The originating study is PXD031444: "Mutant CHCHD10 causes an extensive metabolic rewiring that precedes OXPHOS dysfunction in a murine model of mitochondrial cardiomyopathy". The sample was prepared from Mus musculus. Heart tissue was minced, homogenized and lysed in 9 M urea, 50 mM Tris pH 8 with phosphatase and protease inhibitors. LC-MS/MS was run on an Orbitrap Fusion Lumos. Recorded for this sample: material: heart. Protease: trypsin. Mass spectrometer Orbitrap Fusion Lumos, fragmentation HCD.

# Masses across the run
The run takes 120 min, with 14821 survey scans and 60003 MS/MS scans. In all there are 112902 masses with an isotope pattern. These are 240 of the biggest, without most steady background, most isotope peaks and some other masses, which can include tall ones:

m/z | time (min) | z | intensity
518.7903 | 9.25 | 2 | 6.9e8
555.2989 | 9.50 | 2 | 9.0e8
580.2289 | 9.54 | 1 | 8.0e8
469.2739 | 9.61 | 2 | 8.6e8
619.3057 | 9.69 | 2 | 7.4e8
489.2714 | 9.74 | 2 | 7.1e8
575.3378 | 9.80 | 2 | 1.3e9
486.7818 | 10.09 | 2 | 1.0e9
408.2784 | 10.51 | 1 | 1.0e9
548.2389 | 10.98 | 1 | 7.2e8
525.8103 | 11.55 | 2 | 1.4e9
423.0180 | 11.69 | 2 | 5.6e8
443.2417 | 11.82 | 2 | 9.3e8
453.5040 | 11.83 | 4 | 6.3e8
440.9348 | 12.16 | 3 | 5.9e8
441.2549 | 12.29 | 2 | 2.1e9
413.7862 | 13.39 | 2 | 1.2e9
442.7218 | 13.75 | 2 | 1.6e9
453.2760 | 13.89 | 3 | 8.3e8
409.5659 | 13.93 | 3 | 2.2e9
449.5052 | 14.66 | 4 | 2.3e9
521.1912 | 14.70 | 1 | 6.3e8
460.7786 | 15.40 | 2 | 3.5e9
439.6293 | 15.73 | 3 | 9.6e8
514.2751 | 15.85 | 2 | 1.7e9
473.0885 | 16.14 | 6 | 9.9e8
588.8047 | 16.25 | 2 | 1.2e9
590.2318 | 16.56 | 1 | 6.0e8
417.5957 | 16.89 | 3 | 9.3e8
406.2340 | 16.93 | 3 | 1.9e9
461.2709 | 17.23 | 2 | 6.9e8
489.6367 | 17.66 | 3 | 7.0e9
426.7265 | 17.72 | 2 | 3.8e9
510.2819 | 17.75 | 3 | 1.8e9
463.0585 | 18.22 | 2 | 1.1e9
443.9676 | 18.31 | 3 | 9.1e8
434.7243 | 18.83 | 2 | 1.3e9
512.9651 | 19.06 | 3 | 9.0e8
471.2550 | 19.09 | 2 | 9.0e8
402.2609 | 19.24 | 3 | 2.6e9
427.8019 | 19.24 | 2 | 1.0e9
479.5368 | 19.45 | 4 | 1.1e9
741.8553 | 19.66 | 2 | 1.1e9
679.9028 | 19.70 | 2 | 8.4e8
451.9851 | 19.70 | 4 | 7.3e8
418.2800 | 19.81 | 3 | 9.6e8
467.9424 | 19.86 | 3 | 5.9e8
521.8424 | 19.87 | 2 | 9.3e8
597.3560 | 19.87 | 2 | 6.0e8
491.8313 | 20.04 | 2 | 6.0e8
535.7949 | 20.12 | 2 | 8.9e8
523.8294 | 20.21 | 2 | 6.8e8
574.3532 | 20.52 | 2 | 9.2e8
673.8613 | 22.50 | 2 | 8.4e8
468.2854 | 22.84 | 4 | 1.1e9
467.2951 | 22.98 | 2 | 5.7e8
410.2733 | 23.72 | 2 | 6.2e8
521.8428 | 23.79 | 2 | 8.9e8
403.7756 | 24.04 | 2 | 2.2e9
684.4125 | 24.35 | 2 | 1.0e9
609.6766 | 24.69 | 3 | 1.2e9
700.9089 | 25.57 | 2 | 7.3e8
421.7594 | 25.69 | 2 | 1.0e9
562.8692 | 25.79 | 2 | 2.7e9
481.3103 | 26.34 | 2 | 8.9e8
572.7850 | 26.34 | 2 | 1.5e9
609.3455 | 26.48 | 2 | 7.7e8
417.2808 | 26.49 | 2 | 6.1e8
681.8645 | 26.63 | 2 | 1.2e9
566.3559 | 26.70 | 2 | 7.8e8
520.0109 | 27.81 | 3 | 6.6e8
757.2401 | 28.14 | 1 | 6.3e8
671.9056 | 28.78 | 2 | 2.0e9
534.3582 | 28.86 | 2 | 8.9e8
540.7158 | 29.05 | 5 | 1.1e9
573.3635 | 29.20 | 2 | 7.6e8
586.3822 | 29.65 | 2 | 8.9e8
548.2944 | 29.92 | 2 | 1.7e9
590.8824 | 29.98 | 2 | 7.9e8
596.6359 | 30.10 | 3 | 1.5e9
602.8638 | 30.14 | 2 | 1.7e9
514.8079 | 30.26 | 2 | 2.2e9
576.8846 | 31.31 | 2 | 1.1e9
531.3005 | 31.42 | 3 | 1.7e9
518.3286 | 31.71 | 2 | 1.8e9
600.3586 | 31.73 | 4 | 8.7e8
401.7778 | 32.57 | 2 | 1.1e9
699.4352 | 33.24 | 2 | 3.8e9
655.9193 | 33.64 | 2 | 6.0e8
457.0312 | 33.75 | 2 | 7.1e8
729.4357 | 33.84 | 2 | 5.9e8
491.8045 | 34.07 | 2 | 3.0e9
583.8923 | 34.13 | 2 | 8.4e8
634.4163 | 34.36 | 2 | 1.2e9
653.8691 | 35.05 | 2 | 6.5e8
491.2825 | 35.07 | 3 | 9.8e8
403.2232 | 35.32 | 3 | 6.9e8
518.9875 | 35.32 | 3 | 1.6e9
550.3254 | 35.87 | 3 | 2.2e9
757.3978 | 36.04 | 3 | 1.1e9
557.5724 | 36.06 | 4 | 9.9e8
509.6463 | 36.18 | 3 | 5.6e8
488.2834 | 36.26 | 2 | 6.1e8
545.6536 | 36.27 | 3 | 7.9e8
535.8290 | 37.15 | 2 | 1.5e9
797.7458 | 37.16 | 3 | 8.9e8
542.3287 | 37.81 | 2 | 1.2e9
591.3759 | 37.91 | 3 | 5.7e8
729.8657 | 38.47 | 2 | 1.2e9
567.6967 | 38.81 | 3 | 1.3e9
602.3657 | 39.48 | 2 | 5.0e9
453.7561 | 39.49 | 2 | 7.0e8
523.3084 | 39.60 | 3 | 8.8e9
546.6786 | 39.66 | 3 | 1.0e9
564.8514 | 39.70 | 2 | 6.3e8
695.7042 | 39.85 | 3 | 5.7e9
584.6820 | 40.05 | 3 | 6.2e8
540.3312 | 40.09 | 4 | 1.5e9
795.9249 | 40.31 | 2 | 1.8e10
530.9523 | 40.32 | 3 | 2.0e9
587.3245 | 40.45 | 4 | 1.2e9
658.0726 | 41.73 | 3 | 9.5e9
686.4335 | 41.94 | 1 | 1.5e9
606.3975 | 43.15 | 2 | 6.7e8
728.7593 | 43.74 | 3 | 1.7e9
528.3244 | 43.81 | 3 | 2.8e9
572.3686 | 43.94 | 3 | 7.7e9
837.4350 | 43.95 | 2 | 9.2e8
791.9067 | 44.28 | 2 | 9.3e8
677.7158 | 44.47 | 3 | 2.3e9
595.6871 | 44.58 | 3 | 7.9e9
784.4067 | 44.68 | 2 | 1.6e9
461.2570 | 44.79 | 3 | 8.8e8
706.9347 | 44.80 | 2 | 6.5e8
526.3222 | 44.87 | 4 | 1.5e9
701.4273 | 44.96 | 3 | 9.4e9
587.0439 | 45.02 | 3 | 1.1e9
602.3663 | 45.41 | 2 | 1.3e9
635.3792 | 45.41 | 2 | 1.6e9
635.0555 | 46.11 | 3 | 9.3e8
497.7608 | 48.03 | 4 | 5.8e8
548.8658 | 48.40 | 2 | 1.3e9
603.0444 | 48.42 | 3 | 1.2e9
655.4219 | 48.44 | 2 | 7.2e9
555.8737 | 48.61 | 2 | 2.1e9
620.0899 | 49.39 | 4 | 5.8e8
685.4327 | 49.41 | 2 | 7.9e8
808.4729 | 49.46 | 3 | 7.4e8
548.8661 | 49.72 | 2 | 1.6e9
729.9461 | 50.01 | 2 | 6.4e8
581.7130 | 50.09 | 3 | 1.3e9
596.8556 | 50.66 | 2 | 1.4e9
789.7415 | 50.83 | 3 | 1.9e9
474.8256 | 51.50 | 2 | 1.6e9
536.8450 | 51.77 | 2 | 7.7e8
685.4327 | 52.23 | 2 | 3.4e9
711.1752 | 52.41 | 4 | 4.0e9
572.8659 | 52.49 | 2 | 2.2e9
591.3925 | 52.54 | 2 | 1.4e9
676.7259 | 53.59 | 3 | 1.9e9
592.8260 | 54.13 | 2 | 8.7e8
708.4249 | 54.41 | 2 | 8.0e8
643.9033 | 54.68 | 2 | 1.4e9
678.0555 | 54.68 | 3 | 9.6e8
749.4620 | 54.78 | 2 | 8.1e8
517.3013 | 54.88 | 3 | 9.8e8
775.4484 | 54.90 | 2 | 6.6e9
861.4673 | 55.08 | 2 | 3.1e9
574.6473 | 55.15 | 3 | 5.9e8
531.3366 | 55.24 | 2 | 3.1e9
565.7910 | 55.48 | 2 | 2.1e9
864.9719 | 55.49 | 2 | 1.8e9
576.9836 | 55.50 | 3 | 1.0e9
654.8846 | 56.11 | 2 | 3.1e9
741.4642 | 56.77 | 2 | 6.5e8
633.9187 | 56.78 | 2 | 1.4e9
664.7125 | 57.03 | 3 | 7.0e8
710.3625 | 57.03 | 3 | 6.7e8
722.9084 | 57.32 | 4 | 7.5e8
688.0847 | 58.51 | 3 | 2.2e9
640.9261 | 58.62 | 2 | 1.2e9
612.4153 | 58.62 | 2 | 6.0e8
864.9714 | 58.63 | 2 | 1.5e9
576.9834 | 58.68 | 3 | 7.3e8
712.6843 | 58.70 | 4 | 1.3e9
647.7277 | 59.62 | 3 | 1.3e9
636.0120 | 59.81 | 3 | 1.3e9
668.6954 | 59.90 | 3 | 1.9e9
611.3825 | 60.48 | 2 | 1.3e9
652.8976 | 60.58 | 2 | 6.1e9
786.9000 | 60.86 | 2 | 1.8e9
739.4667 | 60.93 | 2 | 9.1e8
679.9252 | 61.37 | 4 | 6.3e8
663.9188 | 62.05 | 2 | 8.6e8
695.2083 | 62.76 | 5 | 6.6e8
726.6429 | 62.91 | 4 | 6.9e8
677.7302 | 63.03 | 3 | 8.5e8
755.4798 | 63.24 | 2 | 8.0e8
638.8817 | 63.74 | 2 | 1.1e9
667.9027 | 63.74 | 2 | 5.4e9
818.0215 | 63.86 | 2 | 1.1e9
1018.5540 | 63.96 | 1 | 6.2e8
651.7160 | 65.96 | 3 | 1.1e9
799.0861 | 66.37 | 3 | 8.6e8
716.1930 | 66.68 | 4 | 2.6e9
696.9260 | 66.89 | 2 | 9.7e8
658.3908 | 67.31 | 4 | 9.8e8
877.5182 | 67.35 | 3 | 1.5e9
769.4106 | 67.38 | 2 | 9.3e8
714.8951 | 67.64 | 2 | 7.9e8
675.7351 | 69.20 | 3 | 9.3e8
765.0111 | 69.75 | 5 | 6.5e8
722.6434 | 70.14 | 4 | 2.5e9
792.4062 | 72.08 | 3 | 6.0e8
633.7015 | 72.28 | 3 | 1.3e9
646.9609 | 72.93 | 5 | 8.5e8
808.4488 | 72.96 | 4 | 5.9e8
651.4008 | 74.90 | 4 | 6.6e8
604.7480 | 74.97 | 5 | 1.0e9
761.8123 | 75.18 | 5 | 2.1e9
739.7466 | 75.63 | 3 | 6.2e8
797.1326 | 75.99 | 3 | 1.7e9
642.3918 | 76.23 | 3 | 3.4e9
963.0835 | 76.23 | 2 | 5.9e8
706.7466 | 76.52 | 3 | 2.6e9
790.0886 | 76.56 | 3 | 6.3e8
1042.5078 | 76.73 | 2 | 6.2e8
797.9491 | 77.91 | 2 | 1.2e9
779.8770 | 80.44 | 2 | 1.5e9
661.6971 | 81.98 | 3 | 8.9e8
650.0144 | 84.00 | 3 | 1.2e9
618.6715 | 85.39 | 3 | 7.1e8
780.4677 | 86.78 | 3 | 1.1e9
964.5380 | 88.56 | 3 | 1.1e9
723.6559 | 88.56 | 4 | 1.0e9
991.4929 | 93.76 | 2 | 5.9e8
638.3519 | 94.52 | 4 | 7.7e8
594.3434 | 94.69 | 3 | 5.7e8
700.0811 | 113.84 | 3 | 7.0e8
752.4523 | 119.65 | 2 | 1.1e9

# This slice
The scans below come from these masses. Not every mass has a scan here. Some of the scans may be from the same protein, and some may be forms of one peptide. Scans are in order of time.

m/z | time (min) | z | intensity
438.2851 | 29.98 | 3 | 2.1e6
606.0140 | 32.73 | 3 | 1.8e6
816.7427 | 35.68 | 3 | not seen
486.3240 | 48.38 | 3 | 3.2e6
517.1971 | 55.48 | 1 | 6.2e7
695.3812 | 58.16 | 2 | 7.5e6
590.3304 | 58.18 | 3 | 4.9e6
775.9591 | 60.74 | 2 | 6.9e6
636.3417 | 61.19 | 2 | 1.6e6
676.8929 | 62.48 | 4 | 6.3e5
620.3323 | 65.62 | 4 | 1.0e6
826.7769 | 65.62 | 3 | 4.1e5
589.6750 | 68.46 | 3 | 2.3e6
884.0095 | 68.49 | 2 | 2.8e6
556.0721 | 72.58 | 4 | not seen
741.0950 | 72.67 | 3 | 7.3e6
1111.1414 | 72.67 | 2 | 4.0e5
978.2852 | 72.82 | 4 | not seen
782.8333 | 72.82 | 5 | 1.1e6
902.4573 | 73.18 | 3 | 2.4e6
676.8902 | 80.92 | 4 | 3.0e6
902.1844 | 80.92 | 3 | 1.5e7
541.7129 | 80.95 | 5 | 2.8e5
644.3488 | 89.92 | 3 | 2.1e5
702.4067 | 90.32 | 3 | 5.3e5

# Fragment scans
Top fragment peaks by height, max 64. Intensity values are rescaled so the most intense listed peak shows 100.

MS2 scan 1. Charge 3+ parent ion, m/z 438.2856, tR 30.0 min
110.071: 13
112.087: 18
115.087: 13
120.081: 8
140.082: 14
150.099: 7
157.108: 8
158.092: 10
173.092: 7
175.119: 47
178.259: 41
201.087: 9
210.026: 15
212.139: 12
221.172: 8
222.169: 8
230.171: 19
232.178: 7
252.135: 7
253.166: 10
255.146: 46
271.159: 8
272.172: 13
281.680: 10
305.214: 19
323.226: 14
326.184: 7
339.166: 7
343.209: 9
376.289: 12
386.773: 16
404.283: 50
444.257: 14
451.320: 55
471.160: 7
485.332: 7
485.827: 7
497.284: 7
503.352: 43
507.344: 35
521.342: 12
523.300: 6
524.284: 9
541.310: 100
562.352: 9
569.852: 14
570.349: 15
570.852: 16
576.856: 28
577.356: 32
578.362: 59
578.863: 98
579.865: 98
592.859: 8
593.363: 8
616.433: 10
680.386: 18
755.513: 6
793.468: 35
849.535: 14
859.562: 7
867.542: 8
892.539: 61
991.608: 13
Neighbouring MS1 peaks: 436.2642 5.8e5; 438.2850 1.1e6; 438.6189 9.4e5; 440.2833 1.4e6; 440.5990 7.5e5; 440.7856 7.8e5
Annotated peaks: 112.087 is R-NH3 immonium; 157.108 is y1-H2O; 158.092 is y1-NH3; 173.092 is internal TA; 175.119 is y1; 255.146 is y2-NH3; 271.159 is y5++; 272.172 is y2; 305.214 is intact tag; 326.184 is y3-NH3; 343.209 is y3; 376.289 is a1; 386.773 is b4++; 404.283 is b1; 444.257 is y4; 485.827 is b6++; 503.352 is b2; 521.342 is b7++; 523.300 is y5-H2O; 524.284 is y5-NH3; 541.310 is y5; 616.433 is b3; 680.386 is y6-NH3; 755.513 is b4-NH3; 793.468 is y7-NH3; 892.539 is y8-NH3
ID: (+304.21)-VVLRPTAPR [0.99]

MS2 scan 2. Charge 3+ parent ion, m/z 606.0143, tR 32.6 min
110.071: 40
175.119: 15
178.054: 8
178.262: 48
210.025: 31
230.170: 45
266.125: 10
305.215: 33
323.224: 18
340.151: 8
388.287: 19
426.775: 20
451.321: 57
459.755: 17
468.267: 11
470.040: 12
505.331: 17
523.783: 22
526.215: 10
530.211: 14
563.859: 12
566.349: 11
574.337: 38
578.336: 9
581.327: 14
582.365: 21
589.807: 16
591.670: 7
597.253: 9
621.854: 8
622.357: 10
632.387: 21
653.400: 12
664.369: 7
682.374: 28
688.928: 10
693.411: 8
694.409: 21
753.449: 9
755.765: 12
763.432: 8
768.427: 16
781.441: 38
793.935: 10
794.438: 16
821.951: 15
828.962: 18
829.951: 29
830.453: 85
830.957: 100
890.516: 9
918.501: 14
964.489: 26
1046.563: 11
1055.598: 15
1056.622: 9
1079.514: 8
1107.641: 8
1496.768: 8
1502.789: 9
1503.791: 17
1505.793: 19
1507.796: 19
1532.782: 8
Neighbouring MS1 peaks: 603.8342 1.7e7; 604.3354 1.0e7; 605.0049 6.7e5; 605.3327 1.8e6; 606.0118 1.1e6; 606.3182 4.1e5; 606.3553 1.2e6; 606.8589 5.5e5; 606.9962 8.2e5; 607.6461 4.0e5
Annotated peaks: 175.119 is y1; 305.215 is intact tag; 426.775 is b2++; 578.336 is b5++; 621.854 is b6++; 622.357 is b6++ isotope; 964.489 is y9; 1079.514 is y10
ID: (+304.21)-K(+304.21)DTMASIGQTR [0.90]
Probably co-isolated: (+304.21)-FETVHQIHK(+304.21)QDK(+304.21)/4 at m/z 606.36, with 451.321 is y1; 566.349 is y2; 581.327 is b2; 682.374 is b3; 694.409 is y3; 781.441 is b4; 918.501 is b5; 1046.563 is b6

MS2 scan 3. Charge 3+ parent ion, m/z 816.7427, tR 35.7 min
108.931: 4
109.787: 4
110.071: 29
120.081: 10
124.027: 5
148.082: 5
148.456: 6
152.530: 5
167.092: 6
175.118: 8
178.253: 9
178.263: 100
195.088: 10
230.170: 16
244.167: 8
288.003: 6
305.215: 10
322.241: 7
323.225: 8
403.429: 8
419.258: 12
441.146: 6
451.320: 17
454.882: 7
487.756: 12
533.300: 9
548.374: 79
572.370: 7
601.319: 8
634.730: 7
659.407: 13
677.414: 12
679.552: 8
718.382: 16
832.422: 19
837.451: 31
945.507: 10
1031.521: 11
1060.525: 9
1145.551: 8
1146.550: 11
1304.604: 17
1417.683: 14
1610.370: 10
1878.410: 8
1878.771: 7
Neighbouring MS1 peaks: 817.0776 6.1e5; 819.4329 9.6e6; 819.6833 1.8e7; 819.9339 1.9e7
Annotated peaks: 110.071 is H immonium; 167.092 is internal GH-CO; 195.088 is internal GH; 305.215 is intact tag; 419.258 is b1; 451.320 is y1; 487.756 is y5++; 533.300 is b2; 548.374 is y2; 659.407 is y3-H2O; 677.414 is y3; 718.382 is b4; 832.422 is b5; 837.451 is y4; 945.507 is b6; 1031.521 is y6; 1060.525 is b7; 1304.604 is b9; 1417.683 is b10
ID: (+304.21)-NNGQNLDEDLGHC(+57.02)EPK(+304.21) [0.99]

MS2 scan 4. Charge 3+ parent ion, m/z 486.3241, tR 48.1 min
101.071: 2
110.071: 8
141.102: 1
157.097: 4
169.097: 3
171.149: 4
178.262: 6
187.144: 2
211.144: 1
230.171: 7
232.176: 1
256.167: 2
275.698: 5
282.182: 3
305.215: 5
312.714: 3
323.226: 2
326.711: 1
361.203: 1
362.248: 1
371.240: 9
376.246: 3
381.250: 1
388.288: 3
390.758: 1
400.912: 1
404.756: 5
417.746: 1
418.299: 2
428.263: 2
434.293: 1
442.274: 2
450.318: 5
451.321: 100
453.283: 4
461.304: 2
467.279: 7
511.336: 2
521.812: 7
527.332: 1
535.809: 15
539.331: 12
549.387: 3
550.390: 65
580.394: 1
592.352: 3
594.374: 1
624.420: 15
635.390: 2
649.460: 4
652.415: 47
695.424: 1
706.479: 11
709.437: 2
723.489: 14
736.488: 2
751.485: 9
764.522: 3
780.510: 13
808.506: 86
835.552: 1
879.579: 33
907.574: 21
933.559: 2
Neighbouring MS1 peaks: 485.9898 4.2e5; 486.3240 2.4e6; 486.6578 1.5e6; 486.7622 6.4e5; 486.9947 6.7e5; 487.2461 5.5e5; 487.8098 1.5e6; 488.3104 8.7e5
Annotated peaks: 141.102 is internal PA-CO; 157.097 is internal VG; 169.097 is internal PA; 187.144 is a2; 256.167 is internal VGV; 275.698 is y2++; 282.182 is internal PAL; 305.215 is intact tag; 326.711 is b6++; 371.240 is b3; 376.246 is b7++; 381.250 is internal PALV; 404.756 is b8++; 434.293 is y1-NH3; 451.321 is y1; 511.336 is a5; 539.331 is b5; 550.390 is y2; 624.420 is a6; 635.390 is b6-NH3; 649.460 is y3; 652.415 is b6; 706.479 is y4; 723.489 is a7; 751.485 is b7; 780.510 is a8; 808.506 is b8; 879.579 is a9; 907.574 is b9
ID: TLRPALVGVVK(+304.21) [0.99]

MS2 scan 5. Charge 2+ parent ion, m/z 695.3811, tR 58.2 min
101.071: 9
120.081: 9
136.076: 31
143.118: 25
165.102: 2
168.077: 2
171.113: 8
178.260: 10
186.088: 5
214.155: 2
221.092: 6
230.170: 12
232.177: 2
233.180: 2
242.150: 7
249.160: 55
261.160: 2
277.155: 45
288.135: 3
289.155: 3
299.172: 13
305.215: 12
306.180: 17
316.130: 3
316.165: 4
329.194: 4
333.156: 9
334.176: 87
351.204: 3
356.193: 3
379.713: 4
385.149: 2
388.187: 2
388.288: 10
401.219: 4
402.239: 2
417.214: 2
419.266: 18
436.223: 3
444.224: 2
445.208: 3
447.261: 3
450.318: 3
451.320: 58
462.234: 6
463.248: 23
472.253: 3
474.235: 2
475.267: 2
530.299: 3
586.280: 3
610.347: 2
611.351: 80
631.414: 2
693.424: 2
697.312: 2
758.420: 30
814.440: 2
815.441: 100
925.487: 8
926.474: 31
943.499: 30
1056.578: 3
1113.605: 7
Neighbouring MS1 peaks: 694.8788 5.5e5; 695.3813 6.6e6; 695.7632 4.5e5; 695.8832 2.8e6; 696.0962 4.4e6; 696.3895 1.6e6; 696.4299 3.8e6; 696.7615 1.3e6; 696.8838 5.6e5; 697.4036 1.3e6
Annotated peaks: 101.071 is Q immonium; 120.081 is F immonium; 136.076 is Y immonium; 143.118 is internal GI-CO; 171.113 is internal GI; 186.088 is internal QG; 214.155 is internal IQ-CO; 221.092 is internal YG; 242.150 is internal IQ; 249.160 is a2; 277.155 is b2; 299.172 is internal GIQ; 305.215 is intact tag; 306.180 is a3; 316.165 is b3-H2O; 333.156 is internal QGF; 334.176 is b3; 356.193 is internal GIQG; 419.266 is a4; 447.261 is b4; 451.320 is y1; 462.234 is internal YGIQ; 472.253 is y5++; 611.351 is y2; 758.420 is y3; 815.441 is y4; 926.474 is y5-NH3; 943.499 is y5; 1056.578 is y6; 1113.605 is y7
ID: LYGIQGFC(+57.02)K(+304.21) [0.99]

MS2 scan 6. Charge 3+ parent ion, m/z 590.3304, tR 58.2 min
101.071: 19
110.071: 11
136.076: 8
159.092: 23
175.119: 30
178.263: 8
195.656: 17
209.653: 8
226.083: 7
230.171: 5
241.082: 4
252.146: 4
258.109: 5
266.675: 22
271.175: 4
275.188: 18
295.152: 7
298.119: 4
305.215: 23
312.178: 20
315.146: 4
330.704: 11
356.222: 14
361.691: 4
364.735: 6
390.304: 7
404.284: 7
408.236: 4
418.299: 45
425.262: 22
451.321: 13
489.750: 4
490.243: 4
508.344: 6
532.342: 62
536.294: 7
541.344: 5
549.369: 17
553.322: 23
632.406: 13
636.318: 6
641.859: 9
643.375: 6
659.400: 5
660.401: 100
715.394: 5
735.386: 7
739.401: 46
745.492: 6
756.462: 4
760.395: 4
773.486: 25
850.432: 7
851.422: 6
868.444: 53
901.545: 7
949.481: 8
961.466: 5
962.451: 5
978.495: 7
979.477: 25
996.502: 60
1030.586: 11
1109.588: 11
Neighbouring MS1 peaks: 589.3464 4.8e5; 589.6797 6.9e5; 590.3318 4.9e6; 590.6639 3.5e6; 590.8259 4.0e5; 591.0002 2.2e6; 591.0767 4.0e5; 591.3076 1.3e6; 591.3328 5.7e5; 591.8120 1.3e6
Annotated peaks: 101.071 is Q immonium; 110.071 is H immonium; 159.092 is W immonium; 175.119 is y1; 258.109 is internal QE; 295.152 is y2-NH3; 305.215 is intact tag; 312.178 is y2; 315.146 is internal WQ; 361.691 is y5-NH3++; 390.304 is a1; 408.236 is y3-NH3; 418.299 is b1; 425.262 is y3; 489.750 is y7-H2O++; 490.243 is y7-NH3++; 532.342 is b2; 536.294 is y4-NH3; 553.322 is y4; 632.406 is a3; 643.375 is b3-NH3; 660.401 is b3; 739.401 is y5; 745.492 is a4; 756.462 is b4-NH3; 773.486 is b4; 850.432 is y6-H2O; 851.422 is y6-NH3; 868.444 is y6; 901.545 is b5; 978.495 is y7-H2O; 979.477 is y7-NH3; 996.502 is y7; 1030.586 is b6; 1109.588 is y8
ID: (+304.21)-LNQLQEWQLHR [0.99]

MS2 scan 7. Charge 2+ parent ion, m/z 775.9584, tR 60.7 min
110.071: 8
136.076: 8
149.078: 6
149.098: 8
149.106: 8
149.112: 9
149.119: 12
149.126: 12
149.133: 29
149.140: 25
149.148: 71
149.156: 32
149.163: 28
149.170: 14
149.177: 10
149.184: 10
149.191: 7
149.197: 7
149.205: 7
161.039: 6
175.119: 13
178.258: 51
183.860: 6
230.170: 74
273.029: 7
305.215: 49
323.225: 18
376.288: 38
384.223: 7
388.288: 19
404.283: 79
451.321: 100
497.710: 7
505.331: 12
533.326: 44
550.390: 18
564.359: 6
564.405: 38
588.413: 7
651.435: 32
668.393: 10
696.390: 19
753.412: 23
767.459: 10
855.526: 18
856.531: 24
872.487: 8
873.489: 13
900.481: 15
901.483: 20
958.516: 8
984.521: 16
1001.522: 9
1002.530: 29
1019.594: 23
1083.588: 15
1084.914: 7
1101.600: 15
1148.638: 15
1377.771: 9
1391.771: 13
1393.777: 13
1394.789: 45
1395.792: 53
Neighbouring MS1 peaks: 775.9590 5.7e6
Annotated peaks: 136.076 is Y immonium; 305.215 is intact tag; 376.288 is a1; 404.283 is b1; 451.321 is y1; 505.331 is a2; 533.326 is b2; 550.390 is y2; 651.435 is y3; 668.393 is a3; 696.390 is b3; 753.412 is b4; 855.526 is y5; 872.487 is a5; 900.481 is b5; 1001.522 is b6
ID: (+304.21)-VEYGFTVK(+304.21) [0.99]

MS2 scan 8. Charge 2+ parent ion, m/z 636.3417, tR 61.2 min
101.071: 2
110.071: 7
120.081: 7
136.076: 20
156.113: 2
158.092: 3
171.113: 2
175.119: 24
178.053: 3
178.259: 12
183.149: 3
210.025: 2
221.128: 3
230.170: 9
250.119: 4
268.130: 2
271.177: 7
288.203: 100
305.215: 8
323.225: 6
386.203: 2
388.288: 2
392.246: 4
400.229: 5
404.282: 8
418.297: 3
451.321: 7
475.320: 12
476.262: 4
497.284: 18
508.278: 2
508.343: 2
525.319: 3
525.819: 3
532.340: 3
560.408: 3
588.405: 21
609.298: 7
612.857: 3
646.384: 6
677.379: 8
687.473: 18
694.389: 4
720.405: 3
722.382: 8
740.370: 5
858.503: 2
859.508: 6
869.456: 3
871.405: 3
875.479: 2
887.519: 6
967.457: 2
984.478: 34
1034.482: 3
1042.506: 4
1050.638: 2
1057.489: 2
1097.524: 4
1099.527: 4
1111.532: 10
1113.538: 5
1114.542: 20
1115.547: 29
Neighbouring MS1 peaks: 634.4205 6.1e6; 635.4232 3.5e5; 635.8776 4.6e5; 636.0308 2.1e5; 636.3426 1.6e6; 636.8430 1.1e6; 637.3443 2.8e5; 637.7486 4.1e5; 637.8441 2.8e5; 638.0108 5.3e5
Annotated peaks: 120.081 is F immonium; 158.092 is y1-NH3; 175.119 is y1; 271.177 is y2-NH3; 288.203 is y2; 305.215 is intact tag; 386.203 is y3-NH3; 392.246 is b1; 609.298 is b3; 694.389 is a4; 720.405 is y6; 722.382 is b4; 869.456 is b5; 984.478 is b6
ID: (+304.21)-SC(+57.02)GLFDLR [0.99]

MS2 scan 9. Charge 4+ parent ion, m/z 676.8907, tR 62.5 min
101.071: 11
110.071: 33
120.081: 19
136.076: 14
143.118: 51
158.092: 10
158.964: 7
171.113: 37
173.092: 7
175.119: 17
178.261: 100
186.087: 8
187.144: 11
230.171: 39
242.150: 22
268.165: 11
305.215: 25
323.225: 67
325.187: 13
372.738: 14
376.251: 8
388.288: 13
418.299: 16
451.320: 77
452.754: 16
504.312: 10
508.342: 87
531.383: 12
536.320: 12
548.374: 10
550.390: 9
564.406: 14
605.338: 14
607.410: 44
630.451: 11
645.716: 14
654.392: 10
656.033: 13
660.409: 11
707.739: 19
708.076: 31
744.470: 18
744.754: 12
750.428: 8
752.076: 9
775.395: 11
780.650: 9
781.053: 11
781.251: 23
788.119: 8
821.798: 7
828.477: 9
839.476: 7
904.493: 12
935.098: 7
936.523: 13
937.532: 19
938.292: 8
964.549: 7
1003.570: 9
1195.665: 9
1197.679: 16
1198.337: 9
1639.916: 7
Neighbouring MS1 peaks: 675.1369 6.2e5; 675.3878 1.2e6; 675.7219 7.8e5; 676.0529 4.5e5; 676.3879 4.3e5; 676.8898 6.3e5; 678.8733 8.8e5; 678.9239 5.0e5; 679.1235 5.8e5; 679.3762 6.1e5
Annotated peaks: 101.071 is Q immonium; 110.071 is H immonium; 305.215 is intact tag; 372.738 is y4++; 376.251 is b1; 451.320 is y1; 452.754 is y5++; 508.342 is y2; 607.410 is y3; 744.470 is y4; 904.493 is y5; 1003.570 is y6
ID: (+304.21)-AVATLQGEGLSVTGIVC(+57.02)HVGK(+304.21) [0.90]

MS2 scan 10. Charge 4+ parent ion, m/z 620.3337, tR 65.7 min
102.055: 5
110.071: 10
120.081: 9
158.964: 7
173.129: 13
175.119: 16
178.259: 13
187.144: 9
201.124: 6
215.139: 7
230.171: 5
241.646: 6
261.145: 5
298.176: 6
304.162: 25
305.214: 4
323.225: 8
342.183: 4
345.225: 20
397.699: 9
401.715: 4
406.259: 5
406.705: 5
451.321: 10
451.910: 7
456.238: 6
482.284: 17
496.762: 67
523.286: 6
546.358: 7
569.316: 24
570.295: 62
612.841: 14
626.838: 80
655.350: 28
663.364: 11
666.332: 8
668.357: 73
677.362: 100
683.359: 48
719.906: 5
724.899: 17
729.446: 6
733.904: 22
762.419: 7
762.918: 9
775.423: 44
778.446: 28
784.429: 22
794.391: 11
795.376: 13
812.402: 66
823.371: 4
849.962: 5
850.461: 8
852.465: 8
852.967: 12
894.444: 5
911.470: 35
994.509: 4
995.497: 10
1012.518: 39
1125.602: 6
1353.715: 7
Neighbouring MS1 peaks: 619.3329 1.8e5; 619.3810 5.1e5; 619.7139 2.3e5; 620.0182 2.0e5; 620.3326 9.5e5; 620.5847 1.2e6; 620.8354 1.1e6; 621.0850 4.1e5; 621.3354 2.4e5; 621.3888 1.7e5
Annotated peaks: 102.055 is E immonium; 110.071 is H immonium; 120.081 is F immonium; 173.129 is internal TV-CO; 175.119 is y1; 187.144 is internal LT-CO; 201.124 is internal TV; 215.139 is internal LT; 241.646 is y4++; 305.214 is intact tag; 342.183 is y6++; 345.225 is y3; 397.699 is y7-H2O++; 406.705 is y7++; 456.238 is y8++; 482.284 is y4; 496.762 is b6++; 569.316 is y5; 570.295 is b7++; 626.838 is b8++; 666.332 is y6-NH3; 668.357 is b9-H2O++; 677.362 is b9++; 683.359 is y6; 724.899 is b10-H2O++; 733.904 is b10++; 775.423 is b11-H2O++; 784.429 is b11++; 794.391 is y7-H2O; 795.376 is y7-NH3; 812.402 is y7; 894.444 is y8-NH3; 911.470 is y8; 994.509 is y9-H2O; 995.497 is y9-NH3; 1012.518 is y9; 1125.602 is y10; 1353.715 is b9
ID: (+304.21)-MRPSTDFLTITVENSHGLR [0.99]

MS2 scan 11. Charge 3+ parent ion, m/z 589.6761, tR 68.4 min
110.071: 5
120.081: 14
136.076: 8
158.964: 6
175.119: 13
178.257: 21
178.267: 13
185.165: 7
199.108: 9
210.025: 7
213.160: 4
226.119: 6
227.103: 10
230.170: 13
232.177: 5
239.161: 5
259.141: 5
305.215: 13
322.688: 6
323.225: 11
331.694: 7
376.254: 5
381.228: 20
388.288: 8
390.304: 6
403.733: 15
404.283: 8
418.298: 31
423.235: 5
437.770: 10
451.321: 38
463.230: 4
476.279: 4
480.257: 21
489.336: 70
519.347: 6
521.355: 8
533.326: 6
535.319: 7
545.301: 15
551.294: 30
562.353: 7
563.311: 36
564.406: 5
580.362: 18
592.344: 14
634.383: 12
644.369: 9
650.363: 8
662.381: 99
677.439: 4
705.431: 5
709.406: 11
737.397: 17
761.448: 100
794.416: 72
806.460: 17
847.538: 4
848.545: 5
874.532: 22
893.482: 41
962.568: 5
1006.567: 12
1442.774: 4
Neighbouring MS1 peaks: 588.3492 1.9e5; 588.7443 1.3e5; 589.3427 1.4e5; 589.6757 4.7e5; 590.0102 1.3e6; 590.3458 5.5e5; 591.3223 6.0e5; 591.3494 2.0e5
Annotated peaks: 120.081 is F immonium; 175.119 is y1; 185.165 is internal VI-CO; 213.160 is internal VI; 259.141 is y2-NH3; 305.215 is intact tag; 423.235 is y3; 463.230 is y4-NH3; 476.279 is b3; 480.257 is y4; 535.319 is a4; 545.301 is b4-H2O; 551.294 is y5; 563.311 is b4; 634.383 is a5; 644.369 is b5-H2O; 650.363 is y6; 662.381 is b5; 737.397 is y7; 761.448 is b6; 794.416 is y8; 874.532 is b7; 893.482 is y9; 1006.567 is y10
ID: (+304.21)-GGGSVVIVGSVAGFTR [0.99]
Probably co-isolated: (+304.21)-VMGLGLSPEEK(+304.21)/3 at m/z 590.01, with 451.321 is y1; 580.362 is y2; 592.344 is b3; 705.431 is b4; 709.406 is y3; 806.460 is y4; 962.568 is b7

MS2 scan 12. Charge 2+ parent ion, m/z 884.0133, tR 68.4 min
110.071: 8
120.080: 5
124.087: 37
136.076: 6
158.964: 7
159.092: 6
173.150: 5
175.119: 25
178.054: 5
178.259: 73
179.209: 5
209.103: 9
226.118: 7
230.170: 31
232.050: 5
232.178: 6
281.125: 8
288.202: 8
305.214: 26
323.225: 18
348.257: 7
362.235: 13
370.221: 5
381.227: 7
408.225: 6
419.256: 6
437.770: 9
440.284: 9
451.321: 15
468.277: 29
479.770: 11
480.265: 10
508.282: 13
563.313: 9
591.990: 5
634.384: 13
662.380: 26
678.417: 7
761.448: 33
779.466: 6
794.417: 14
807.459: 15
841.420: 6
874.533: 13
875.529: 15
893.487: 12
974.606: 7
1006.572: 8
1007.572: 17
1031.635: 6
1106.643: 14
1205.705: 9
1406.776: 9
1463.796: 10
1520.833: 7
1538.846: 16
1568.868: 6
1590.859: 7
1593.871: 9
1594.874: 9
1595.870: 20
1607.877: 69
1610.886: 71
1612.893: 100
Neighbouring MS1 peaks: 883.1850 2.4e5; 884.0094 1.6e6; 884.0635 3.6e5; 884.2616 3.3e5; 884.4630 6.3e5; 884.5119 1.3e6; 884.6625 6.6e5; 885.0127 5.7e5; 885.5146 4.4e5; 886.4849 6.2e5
Same neutral mass as scan 11, in a different charge state and at about the same time. Shared peaks include scan 11's b4, b5, b6, b7, y1, y8, y9 and y10.
Annotated peaks: 120.080 is F immonium; 175.119 is y1; 305.214 is intact tag; 362.235 is b1; 419.256 is b2; 563.313 is b4; 634.384 is a5; 662.380 is b5; 761.448 is b6; 794.417 is y8; 874.533 is b7; 875.529 is b7 isotope; 893.487 is y9; 1006.572 is y10
ID: (+304.21)-GGGSVVIVGSVAGFTR [0.99]

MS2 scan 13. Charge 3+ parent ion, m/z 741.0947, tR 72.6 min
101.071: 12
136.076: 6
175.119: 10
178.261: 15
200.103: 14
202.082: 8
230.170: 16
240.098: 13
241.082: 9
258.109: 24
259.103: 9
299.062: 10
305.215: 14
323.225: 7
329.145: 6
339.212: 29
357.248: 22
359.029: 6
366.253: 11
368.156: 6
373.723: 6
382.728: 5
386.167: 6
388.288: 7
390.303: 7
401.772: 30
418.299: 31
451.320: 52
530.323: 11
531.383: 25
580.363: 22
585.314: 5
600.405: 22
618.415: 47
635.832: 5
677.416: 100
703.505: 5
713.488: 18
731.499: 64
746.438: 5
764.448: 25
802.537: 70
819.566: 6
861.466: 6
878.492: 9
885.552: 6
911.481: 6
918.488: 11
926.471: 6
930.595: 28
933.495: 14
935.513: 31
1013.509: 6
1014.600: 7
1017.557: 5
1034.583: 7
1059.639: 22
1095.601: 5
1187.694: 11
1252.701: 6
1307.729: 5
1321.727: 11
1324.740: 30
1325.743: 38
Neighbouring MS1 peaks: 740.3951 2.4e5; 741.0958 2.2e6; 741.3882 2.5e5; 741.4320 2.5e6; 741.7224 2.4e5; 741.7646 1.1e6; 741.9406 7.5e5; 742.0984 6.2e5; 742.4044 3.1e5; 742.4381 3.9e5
Annotated peaks: 101.071 is Q immonium; 200.103 is internal AQ; 202.082 is internal NS; 240.098 is internal QE-H2O; 258.109 is internal QE; 259.103 is internal GNS; 305.215 is intact tag; 329.145 is internal AQE; 339.212 is y3++; 368.156 is internal QEQ-H2O; 373.723 is y4-H2O++; 382.728 is y4++; 386.167 is internal QEQ; 390.303 is a1; 418.299 is b1; 451.320 is y1; 531.383 is b2; 580.363 is y2; 600.405 is b3-H2O; 618.415 is b3; 677.416 is y3; 703.505 is a4; 713.488 is b4-H2O; 731.499 is b4; 746.438 is y4-H2O; 764.448 is y4; 802.537 is b5; 861.466 is y5-NH3; 878.492 is y5; 918.488 is y6-NH3; 930.595 is b6; 935.513 is y6; 1017.557 is y7-NH3; 1034.583 is y7; 1059.639 is b7; 1187.694 is b8
ID: (+304.21)-ILSLAQEQVGNSPEK(+304.21) [0.99]

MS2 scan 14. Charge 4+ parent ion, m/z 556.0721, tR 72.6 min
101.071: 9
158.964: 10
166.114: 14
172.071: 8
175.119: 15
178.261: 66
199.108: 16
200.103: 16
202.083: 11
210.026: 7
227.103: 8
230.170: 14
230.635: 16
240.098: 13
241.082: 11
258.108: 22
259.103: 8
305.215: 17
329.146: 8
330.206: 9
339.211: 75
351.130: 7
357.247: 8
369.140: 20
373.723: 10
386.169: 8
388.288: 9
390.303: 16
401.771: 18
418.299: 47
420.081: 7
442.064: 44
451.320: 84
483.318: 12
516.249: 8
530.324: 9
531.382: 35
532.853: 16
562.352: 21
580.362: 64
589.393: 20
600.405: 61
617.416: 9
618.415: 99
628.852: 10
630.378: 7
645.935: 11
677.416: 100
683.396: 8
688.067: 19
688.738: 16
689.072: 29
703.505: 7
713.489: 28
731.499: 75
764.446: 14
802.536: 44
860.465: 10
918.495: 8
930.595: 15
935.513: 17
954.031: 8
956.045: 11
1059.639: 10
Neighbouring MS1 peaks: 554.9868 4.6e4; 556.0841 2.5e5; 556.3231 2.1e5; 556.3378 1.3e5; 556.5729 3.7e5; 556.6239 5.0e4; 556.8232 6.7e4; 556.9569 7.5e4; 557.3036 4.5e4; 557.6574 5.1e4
The same neutral mass as scan 13, in a different charge state and at about the same time. The peaks in common include scan 13's b6, b7, y1, y2, y3, y3++, y4 and y6.
Annotated peaks: 101.071 is Q immonium; 172.071 is internal GN; 199.108 is internal PE-CO; 200.103 is internal AQ; 202.083 is internal NS; 227.103 is internal PE; 240.098 is internal QE-H2O; 258.108 is internal QE; 259.103 is internal GNS; 305.215 is intact tag; 329.146 is internal AQE; 330.206 is y3-H2O++; 339.211 is y3++; 373.723 is y4-H2O++; 386.169 is internal QEQ; 390.303 is a1; 418.299 is b1; 451.320 is y1; 531.382 is b2; 562.352 is y2-H2O; 580.362 is y2; 600.405 is b3-H2O; 618.415 is b3; 677.416 is y3; 703.505 is a4; 713.489 is b4-H2O; 731.499 is b4; 764.446 is y4; 802.536 is b5; 930.595 is b6; 935.513 is y6; 1059.639 is b7
ID: (+304.21)-ILSLAQEQVGNSPEK(+304.21) [0.99]

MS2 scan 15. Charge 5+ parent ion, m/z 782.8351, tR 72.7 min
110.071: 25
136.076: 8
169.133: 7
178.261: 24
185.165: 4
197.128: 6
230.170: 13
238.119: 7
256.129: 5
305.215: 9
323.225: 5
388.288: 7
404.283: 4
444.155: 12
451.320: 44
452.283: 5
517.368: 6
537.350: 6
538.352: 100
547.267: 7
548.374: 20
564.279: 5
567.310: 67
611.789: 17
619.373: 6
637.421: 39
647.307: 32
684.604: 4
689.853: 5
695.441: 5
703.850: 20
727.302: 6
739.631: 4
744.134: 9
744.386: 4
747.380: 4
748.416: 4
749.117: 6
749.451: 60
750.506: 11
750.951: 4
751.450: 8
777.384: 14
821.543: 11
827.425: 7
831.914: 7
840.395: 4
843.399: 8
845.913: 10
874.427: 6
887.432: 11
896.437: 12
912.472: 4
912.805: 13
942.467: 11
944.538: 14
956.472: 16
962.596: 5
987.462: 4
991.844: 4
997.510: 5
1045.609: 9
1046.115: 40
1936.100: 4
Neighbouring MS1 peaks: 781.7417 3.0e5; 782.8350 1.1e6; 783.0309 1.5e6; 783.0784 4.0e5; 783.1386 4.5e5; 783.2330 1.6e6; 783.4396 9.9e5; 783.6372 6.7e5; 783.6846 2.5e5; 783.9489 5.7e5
Annotated peaks: 110.071 is H immonium; 136.076 is Y immonium; 169.133 is internal PV-CO; 197.128 is internal PV; 238.119 is internal PGT-H2O; 256.129 is internal PGT; 305.215 is intact tag; 451.320 is y1; 452.283 is b1; 538.352 is y2; 547.267 is b6++; 564.279 is b11+++; 567.310 is b2; 611.789 is b7++; 619.373 is internal EGK(+304.21); 637.421 is y3; 647.307 is b8++; 703.850 is b9++; 727.302 is internal PYEHEA; 748.416 is internal EGK(+304.21)E; 750.506 is y4; 777.384 is b10++; 821.543 is y5; 827.425 is b4; 845.913 is b11++; 887.432 is b12-H2O++; 896.437 is b12++; 912.472 is b18+++; 912.805 is b18+++ isotope; 944.538 is internal PVEGK(+304.21)E; 956.472 is b5; 997.510 is b21+++
ID: (+304.21)-FDPYEHEALFHTPVEGK(+304.21)EPGTVALVSK(+304.21) [0.99]

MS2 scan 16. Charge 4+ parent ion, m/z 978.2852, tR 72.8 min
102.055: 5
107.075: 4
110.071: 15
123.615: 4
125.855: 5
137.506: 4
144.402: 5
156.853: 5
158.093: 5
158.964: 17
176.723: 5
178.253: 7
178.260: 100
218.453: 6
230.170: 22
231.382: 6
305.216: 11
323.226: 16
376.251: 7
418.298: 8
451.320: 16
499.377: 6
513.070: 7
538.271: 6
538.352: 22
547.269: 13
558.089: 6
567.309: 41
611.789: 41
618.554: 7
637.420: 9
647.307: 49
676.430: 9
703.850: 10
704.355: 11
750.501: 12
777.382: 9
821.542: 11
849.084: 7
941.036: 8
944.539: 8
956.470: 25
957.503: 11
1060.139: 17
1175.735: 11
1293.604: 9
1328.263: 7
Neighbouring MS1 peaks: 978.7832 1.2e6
Same neutral mass as scan 15, at another charge and at about the same time. The peaks in common include that scan's b8++, b9++, b10++, y1, y2, y3, y4 and y5.
Annotated peaks: 102.055 is E immonium; 110.071 is H immonium; 305.216 is intact tag; 451.320 is y1; 538.352 is y2; 547.269 is b6++; 567.309 is b2; 611.789 is b7++; 637.420 is y3; 647.307 is b8++; 703.850 is b9++; 704.355 is b9++ isotope; 750.501 is y4; 777.382 is b10++; 821.542 is y5; 944.539 is internal PVEGK(+304.21)E; 956.470 is b5; 1060.139 is y15++; 1175.735 is y9; 1293.604 is b8
ID: (+304.21)-FDPYEHEALFHTPVEGK(+304.21)EPGTVALVSK(+304.21) [0.99]

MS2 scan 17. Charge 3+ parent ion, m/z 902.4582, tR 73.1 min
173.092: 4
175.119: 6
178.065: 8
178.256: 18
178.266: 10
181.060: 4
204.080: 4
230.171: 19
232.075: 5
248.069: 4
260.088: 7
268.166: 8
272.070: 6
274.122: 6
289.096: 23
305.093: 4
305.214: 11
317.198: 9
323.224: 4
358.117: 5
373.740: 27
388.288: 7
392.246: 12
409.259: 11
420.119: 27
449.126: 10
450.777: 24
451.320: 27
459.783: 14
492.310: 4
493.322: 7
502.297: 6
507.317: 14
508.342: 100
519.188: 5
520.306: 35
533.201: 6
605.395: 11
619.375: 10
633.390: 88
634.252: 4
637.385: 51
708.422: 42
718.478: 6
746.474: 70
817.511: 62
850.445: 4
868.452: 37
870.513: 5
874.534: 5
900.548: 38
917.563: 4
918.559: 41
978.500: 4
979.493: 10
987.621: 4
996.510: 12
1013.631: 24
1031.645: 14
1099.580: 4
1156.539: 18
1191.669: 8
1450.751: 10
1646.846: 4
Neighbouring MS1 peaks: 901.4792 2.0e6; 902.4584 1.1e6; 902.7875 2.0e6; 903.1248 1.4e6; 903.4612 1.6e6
Annotated peaks: 173.092 is internal AT; 204.080 is internal C(+57.02)A-CO; 232.075 is internal C(+57.02)A; 248.069 is internal C(+57.02)S; 260.088 is internal SGD; 274.122 is internal LC(+57.02); 289.096 is internal C(+57.02)Q; 305.093 is internal C(+57.02)SG; 305.214 is intact tag; 392.246 is b1; 420.119 is internal C(+57.02)SGD; 449.126 is internal C(+57.02)QC(+57.02); 451.320 is y1; 492.310 is a2; 502.297 is b2-H2O; 508.342 is y2; 520.306 is b2; 605.395 is a3; 619.375 is y3-H2O; 633.390 is b3; 637.385 is y3; 708.422 is y4; 718.478 is a4; 746.474 is b4; 817.511 is b5; 850.445 is y5-H2O; 868.452 is y5; 900.548 is b6-H2O; 918.559 is b6; 978.500 is y6-H2O; 979.493 is y6-NH3; 996.510 is y6; 1013.631 is b7-H2O; 1031.645 is b7; 1156.539 is y7; 1191.669 is b8; 1450.751 is b11
ID: (+304.21)-SQLLATLC(+57.02)SGDVC(+57.02)QC(+57.02)AEGK(+304.21) [0.99]

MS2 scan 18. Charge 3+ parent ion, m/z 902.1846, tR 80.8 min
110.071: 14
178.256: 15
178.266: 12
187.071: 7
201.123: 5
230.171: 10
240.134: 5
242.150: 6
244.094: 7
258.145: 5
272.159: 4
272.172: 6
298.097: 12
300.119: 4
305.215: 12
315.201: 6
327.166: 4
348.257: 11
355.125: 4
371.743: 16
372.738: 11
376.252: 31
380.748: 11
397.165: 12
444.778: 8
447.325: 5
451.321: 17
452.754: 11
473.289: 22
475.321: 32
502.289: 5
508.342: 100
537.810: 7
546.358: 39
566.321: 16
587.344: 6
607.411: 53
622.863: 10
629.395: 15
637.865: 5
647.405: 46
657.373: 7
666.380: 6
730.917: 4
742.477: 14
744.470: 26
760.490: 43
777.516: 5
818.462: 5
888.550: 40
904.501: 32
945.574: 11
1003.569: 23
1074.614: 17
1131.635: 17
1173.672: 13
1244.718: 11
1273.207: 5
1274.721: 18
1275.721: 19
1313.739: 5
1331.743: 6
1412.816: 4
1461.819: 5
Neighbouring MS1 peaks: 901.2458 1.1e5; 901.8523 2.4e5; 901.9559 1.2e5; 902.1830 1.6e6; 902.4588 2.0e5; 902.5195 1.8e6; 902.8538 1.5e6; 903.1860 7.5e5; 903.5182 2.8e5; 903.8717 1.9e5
The same neutral mass as scan 9, at another charge, but 18 min later. Recurring here: scan 9's y1, y2, y3, y4, y4++, y5, y5++ and y6.
Annotated peaks: 110.071 is H immonium; 187.071 is internal GE; 201.123 is internal LS; 240.134 is internal GLS-H2O; 242.150 is internal LQ; 244.094 is internal GEG; 258.145 is internal GLS; 272.159 is internal VAT; 298.097 is internal C(+57.02)H; 305.215 is intact tag; 348.257 is a1; 372.738 is y4++; 376.252 is b1; 397.165 is internal VC(+57.02)H; 447.325 is a2; 451.321 is y1; 452.754 is y5++; 475.321 is b2; 502.289 is y6++; 508.342 is y2; 546.358 is b3; 587.344 is y8++; 607.411 is y3; 629.395 is b4-H2O; 637.865 is y9++; 647.405 is b4; 730.917 is y11++; 742.477 is b5-H2O; 744.470 is y4; 760.490 is b5; 888.550 is b6; 904.501 is y5; 945.574 is b7; 1003.569 is y6; 1074.614 is b8; 1131.635 is b9; 1173.672 is y8; 1244.718 is b10; 1274.721 is y9; 1275.721 is y9 isotope; 1313.739 is b11-H2O; 1331.743 is b11; 1412.816 is b12-H2O
ID: (+304.21)-AVATLQGEGLSVTGIVC(+57.02)HVGK(+304.21) [0.99]

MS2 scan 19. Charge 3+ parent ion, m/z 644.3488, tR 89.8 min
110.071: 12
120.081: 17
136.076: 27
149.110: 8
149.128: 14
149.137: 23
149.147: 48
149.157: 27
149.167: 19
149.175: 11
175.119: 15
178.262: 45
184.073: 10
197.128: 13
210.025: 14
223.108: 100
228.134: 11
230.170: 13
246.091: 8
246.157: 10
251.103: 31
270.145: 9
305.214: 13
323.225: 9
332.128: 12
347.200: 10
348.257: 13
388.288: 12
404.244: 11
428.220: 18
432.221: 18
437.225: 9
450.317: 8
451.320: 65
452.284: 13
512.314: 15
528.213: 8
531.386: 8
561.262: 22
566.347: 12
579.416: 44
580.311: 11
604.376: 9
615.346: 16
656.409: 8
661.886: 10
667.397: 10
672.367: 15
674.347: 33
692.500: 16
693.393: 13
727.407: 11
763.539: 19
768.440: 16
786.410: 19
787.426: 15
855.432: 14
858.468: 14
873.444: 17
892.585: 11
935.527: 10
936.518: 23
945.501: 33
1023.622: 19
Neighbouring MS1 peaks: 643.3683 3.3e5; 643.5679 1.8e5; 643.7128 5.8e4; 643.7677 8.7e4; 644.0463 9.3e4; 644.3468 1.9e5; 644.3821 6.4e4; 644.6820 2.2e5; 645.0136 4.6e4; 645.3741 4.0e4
Annotated peaks: 120.081 is F immonium; 136.076 is Y immonium; 175.119 is y1; 246.157 is y2; 305.214 is intact tag; 432.221 is y4; 452.284 is b1; 561.262 is y5; 615.346 is b2; 672.367 is b3; 674.347 is y6; 786.410 is b4; 787.426 is y7; 855.432 is b5-H2O; 858.468 is y8; 873.444 is b5; 945.501 is y9
ID: (+304.21)-FYGNSLSAILEGEAR [0.99]

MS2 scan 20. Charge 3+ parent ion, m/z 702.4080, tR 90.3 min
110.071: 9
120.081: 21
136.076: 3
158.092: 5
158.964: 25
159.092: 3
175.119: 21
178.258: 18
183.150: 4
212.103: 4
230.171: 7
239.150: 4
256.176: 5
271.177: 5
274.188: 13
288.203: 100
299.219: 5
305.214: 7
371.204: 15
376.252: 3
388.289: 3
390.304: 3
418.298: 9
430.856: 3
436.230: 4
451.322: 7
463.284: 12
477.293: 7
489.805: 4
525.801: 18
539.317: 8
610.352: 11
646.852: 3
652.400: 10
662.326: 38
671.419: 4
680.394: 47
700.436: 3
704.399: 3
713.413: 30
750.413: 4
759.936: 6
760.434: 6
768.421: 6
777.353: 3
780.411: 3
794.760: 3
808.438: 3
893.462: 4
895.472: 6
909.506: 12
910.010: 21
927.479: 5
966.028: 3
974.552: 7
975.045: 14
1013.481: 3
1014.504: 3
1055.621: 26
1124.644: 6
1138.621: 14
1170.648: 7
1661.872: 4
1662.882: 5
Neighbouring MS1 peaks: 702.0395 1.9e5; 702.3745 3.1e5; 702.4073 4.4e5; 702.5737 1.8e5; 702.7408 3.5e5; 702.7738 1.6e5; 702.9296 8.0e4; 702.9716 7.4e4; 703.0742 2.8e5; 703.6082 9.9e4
Annotated peaks: 120.081 is F immonium; 158.092 is y1-NH3; 175.119 is y1; 256.176 is internal VR; 271.177 is y2-NH3; 288.203 is y2; 305.214 is intact tag; 371.204 is internal DVR; 390.304 is a1; 418.298 is b1; 525.801 is b6++; 646.852 is b9++; 652.400 is a3; 680.394 is b3; 700.436 is y6; 713.413 is y13++; 759.936 is b11++; 760.434 is b11++ isotope; 909.506 is b14++; 910.010 is b14++ isotope; 1055.621 is y10; 1170.648 is y11
ID: (+304.21)-IFDVRN(+0.98)GGQILIADLR [0.99]

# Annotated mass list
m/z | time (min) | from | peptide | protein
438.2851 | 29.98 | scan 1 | (+304.21)-VVLRPTAPR | C4b
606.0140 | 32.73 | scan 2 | (+304.21)-K(+304.21)DTMASIGQTR | C4b
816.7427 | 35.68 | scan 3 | (+304.21)-NNGQNLDEDLGHC(+57.02)EPK(+304.21) | Grpel1
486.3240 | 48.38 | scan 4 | TLRPALVGVVK(+304.21) | Grpel1
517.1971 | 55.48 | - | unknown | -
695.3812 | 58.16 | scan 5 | LYGIQGFC(+57.02)K(+304.21) | Grpel1
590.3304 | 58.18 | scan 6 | (+304.21)-LNQLQEWQLHR | Lrrc39
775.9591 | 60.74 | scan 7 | (+304.21)-VEYGFTVK(+304.21) | C4b (or a close relative)
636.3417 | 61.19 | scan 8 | (+304.21)-SC(+57.02)GLFDLR | C4b (or a close relative)
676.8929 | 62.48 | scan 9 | (+304.21)-AVATLQGEGLSVTGIVC(+57.02)HVGK(+304.21) | Dhrs4
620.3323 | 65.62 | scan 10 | (+304.21)-MRPSTDFLTITVENSHGLR | C4b (or a close relative)
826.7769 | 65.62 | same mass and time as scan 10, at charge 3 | (+304.21)-MRPSTDFLTITVENSHGLR | C4b (or a close relative)
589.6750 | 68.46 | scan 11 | (+304.21)-GGGSVVIVGSVAGFTR | Dhrs4
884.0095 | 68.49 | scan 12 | (+304.21)-GGGSVVIVGSVAGFTR | Dhrs4
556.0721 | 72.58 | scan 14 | (+304.21)-ILSLAQEQVGNSPEK(+304.21) | C4b (or a close relative)
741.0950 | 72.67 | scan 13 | (+304.21)-ILSLAQEQVGNSPEK(+304.21) | C4b (or a close relative)
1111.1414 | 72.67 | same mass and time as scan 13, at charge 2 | (+304.21)-ILSLAQEQVGNSPEK(+304.21) | C4b (or a close relative)
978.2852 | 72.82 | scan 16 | (+304.21)-FDPYEHEALFHTPVEGK(+304.21)EPGTVALVSK(+304.21) | Grpel1
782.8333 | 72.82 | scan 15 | (+304.21)-FDPYEHEALFHTPVEGK(+304.21)EPGTVALVSK(+304.21) | Grpel1
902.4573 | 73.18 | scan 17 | (+304.21)-SQLLATLC(+57.02)SGDVC(+57.02)QC(+57.02)AEGK(+304.21) | C4b (or a close relative)
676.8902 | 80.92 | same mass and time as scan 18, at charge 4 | (+304.21)-AVATLQGEGLSVTGIVC(+57.02)HVGK(+304.21) | Dhrs4
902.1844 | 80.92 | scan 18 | (+304.21)-AVATLQGEGLSVTGIVC(+57.02)HVGK(+304.21) | Dhrs4
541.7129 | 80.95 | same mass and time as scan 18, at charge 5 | (+304.21)-AVATLQGEGLSVTGIVC(+57.02)HVGK(+304.21) | Dhrs4
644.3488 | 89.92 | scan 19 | (+304.21)-FYGNSLSAILEGEAR | Osbpl8
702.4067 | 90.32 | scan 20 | (+304.21)-IFDVRN(+0.98)GGQILIADLR | Sec13

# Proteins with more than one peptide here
- Scans 1, 2, 7, 8, 10, 13, 14 and 17: 7 peptides of Complement C4-B (C4b, P01029). These scans cover residues 94-101, 165-183, 1081-1095, 1236-1244, 1570-1588, 1617-1624 and 1649-1659 of its 1738 residues. 5 of the peptides could also come from a close relative.
- Scans 3, 4, 5, 15 and 16: 4 peptides of GrpE protein homolog 1, mitochondrial (Grpel1, Q99LP6). These scans cover residues 35-50, 101-109, 170-196 and 205-215 of its 217 residues.
- Scans 9, 11, 12 and 18: 2 peptides of Dehydrogenase/reductase SDR family member 4 (Dhrs4, Q99LB2). These scans cover residues 73-93 and 161-176 of its 279 residues.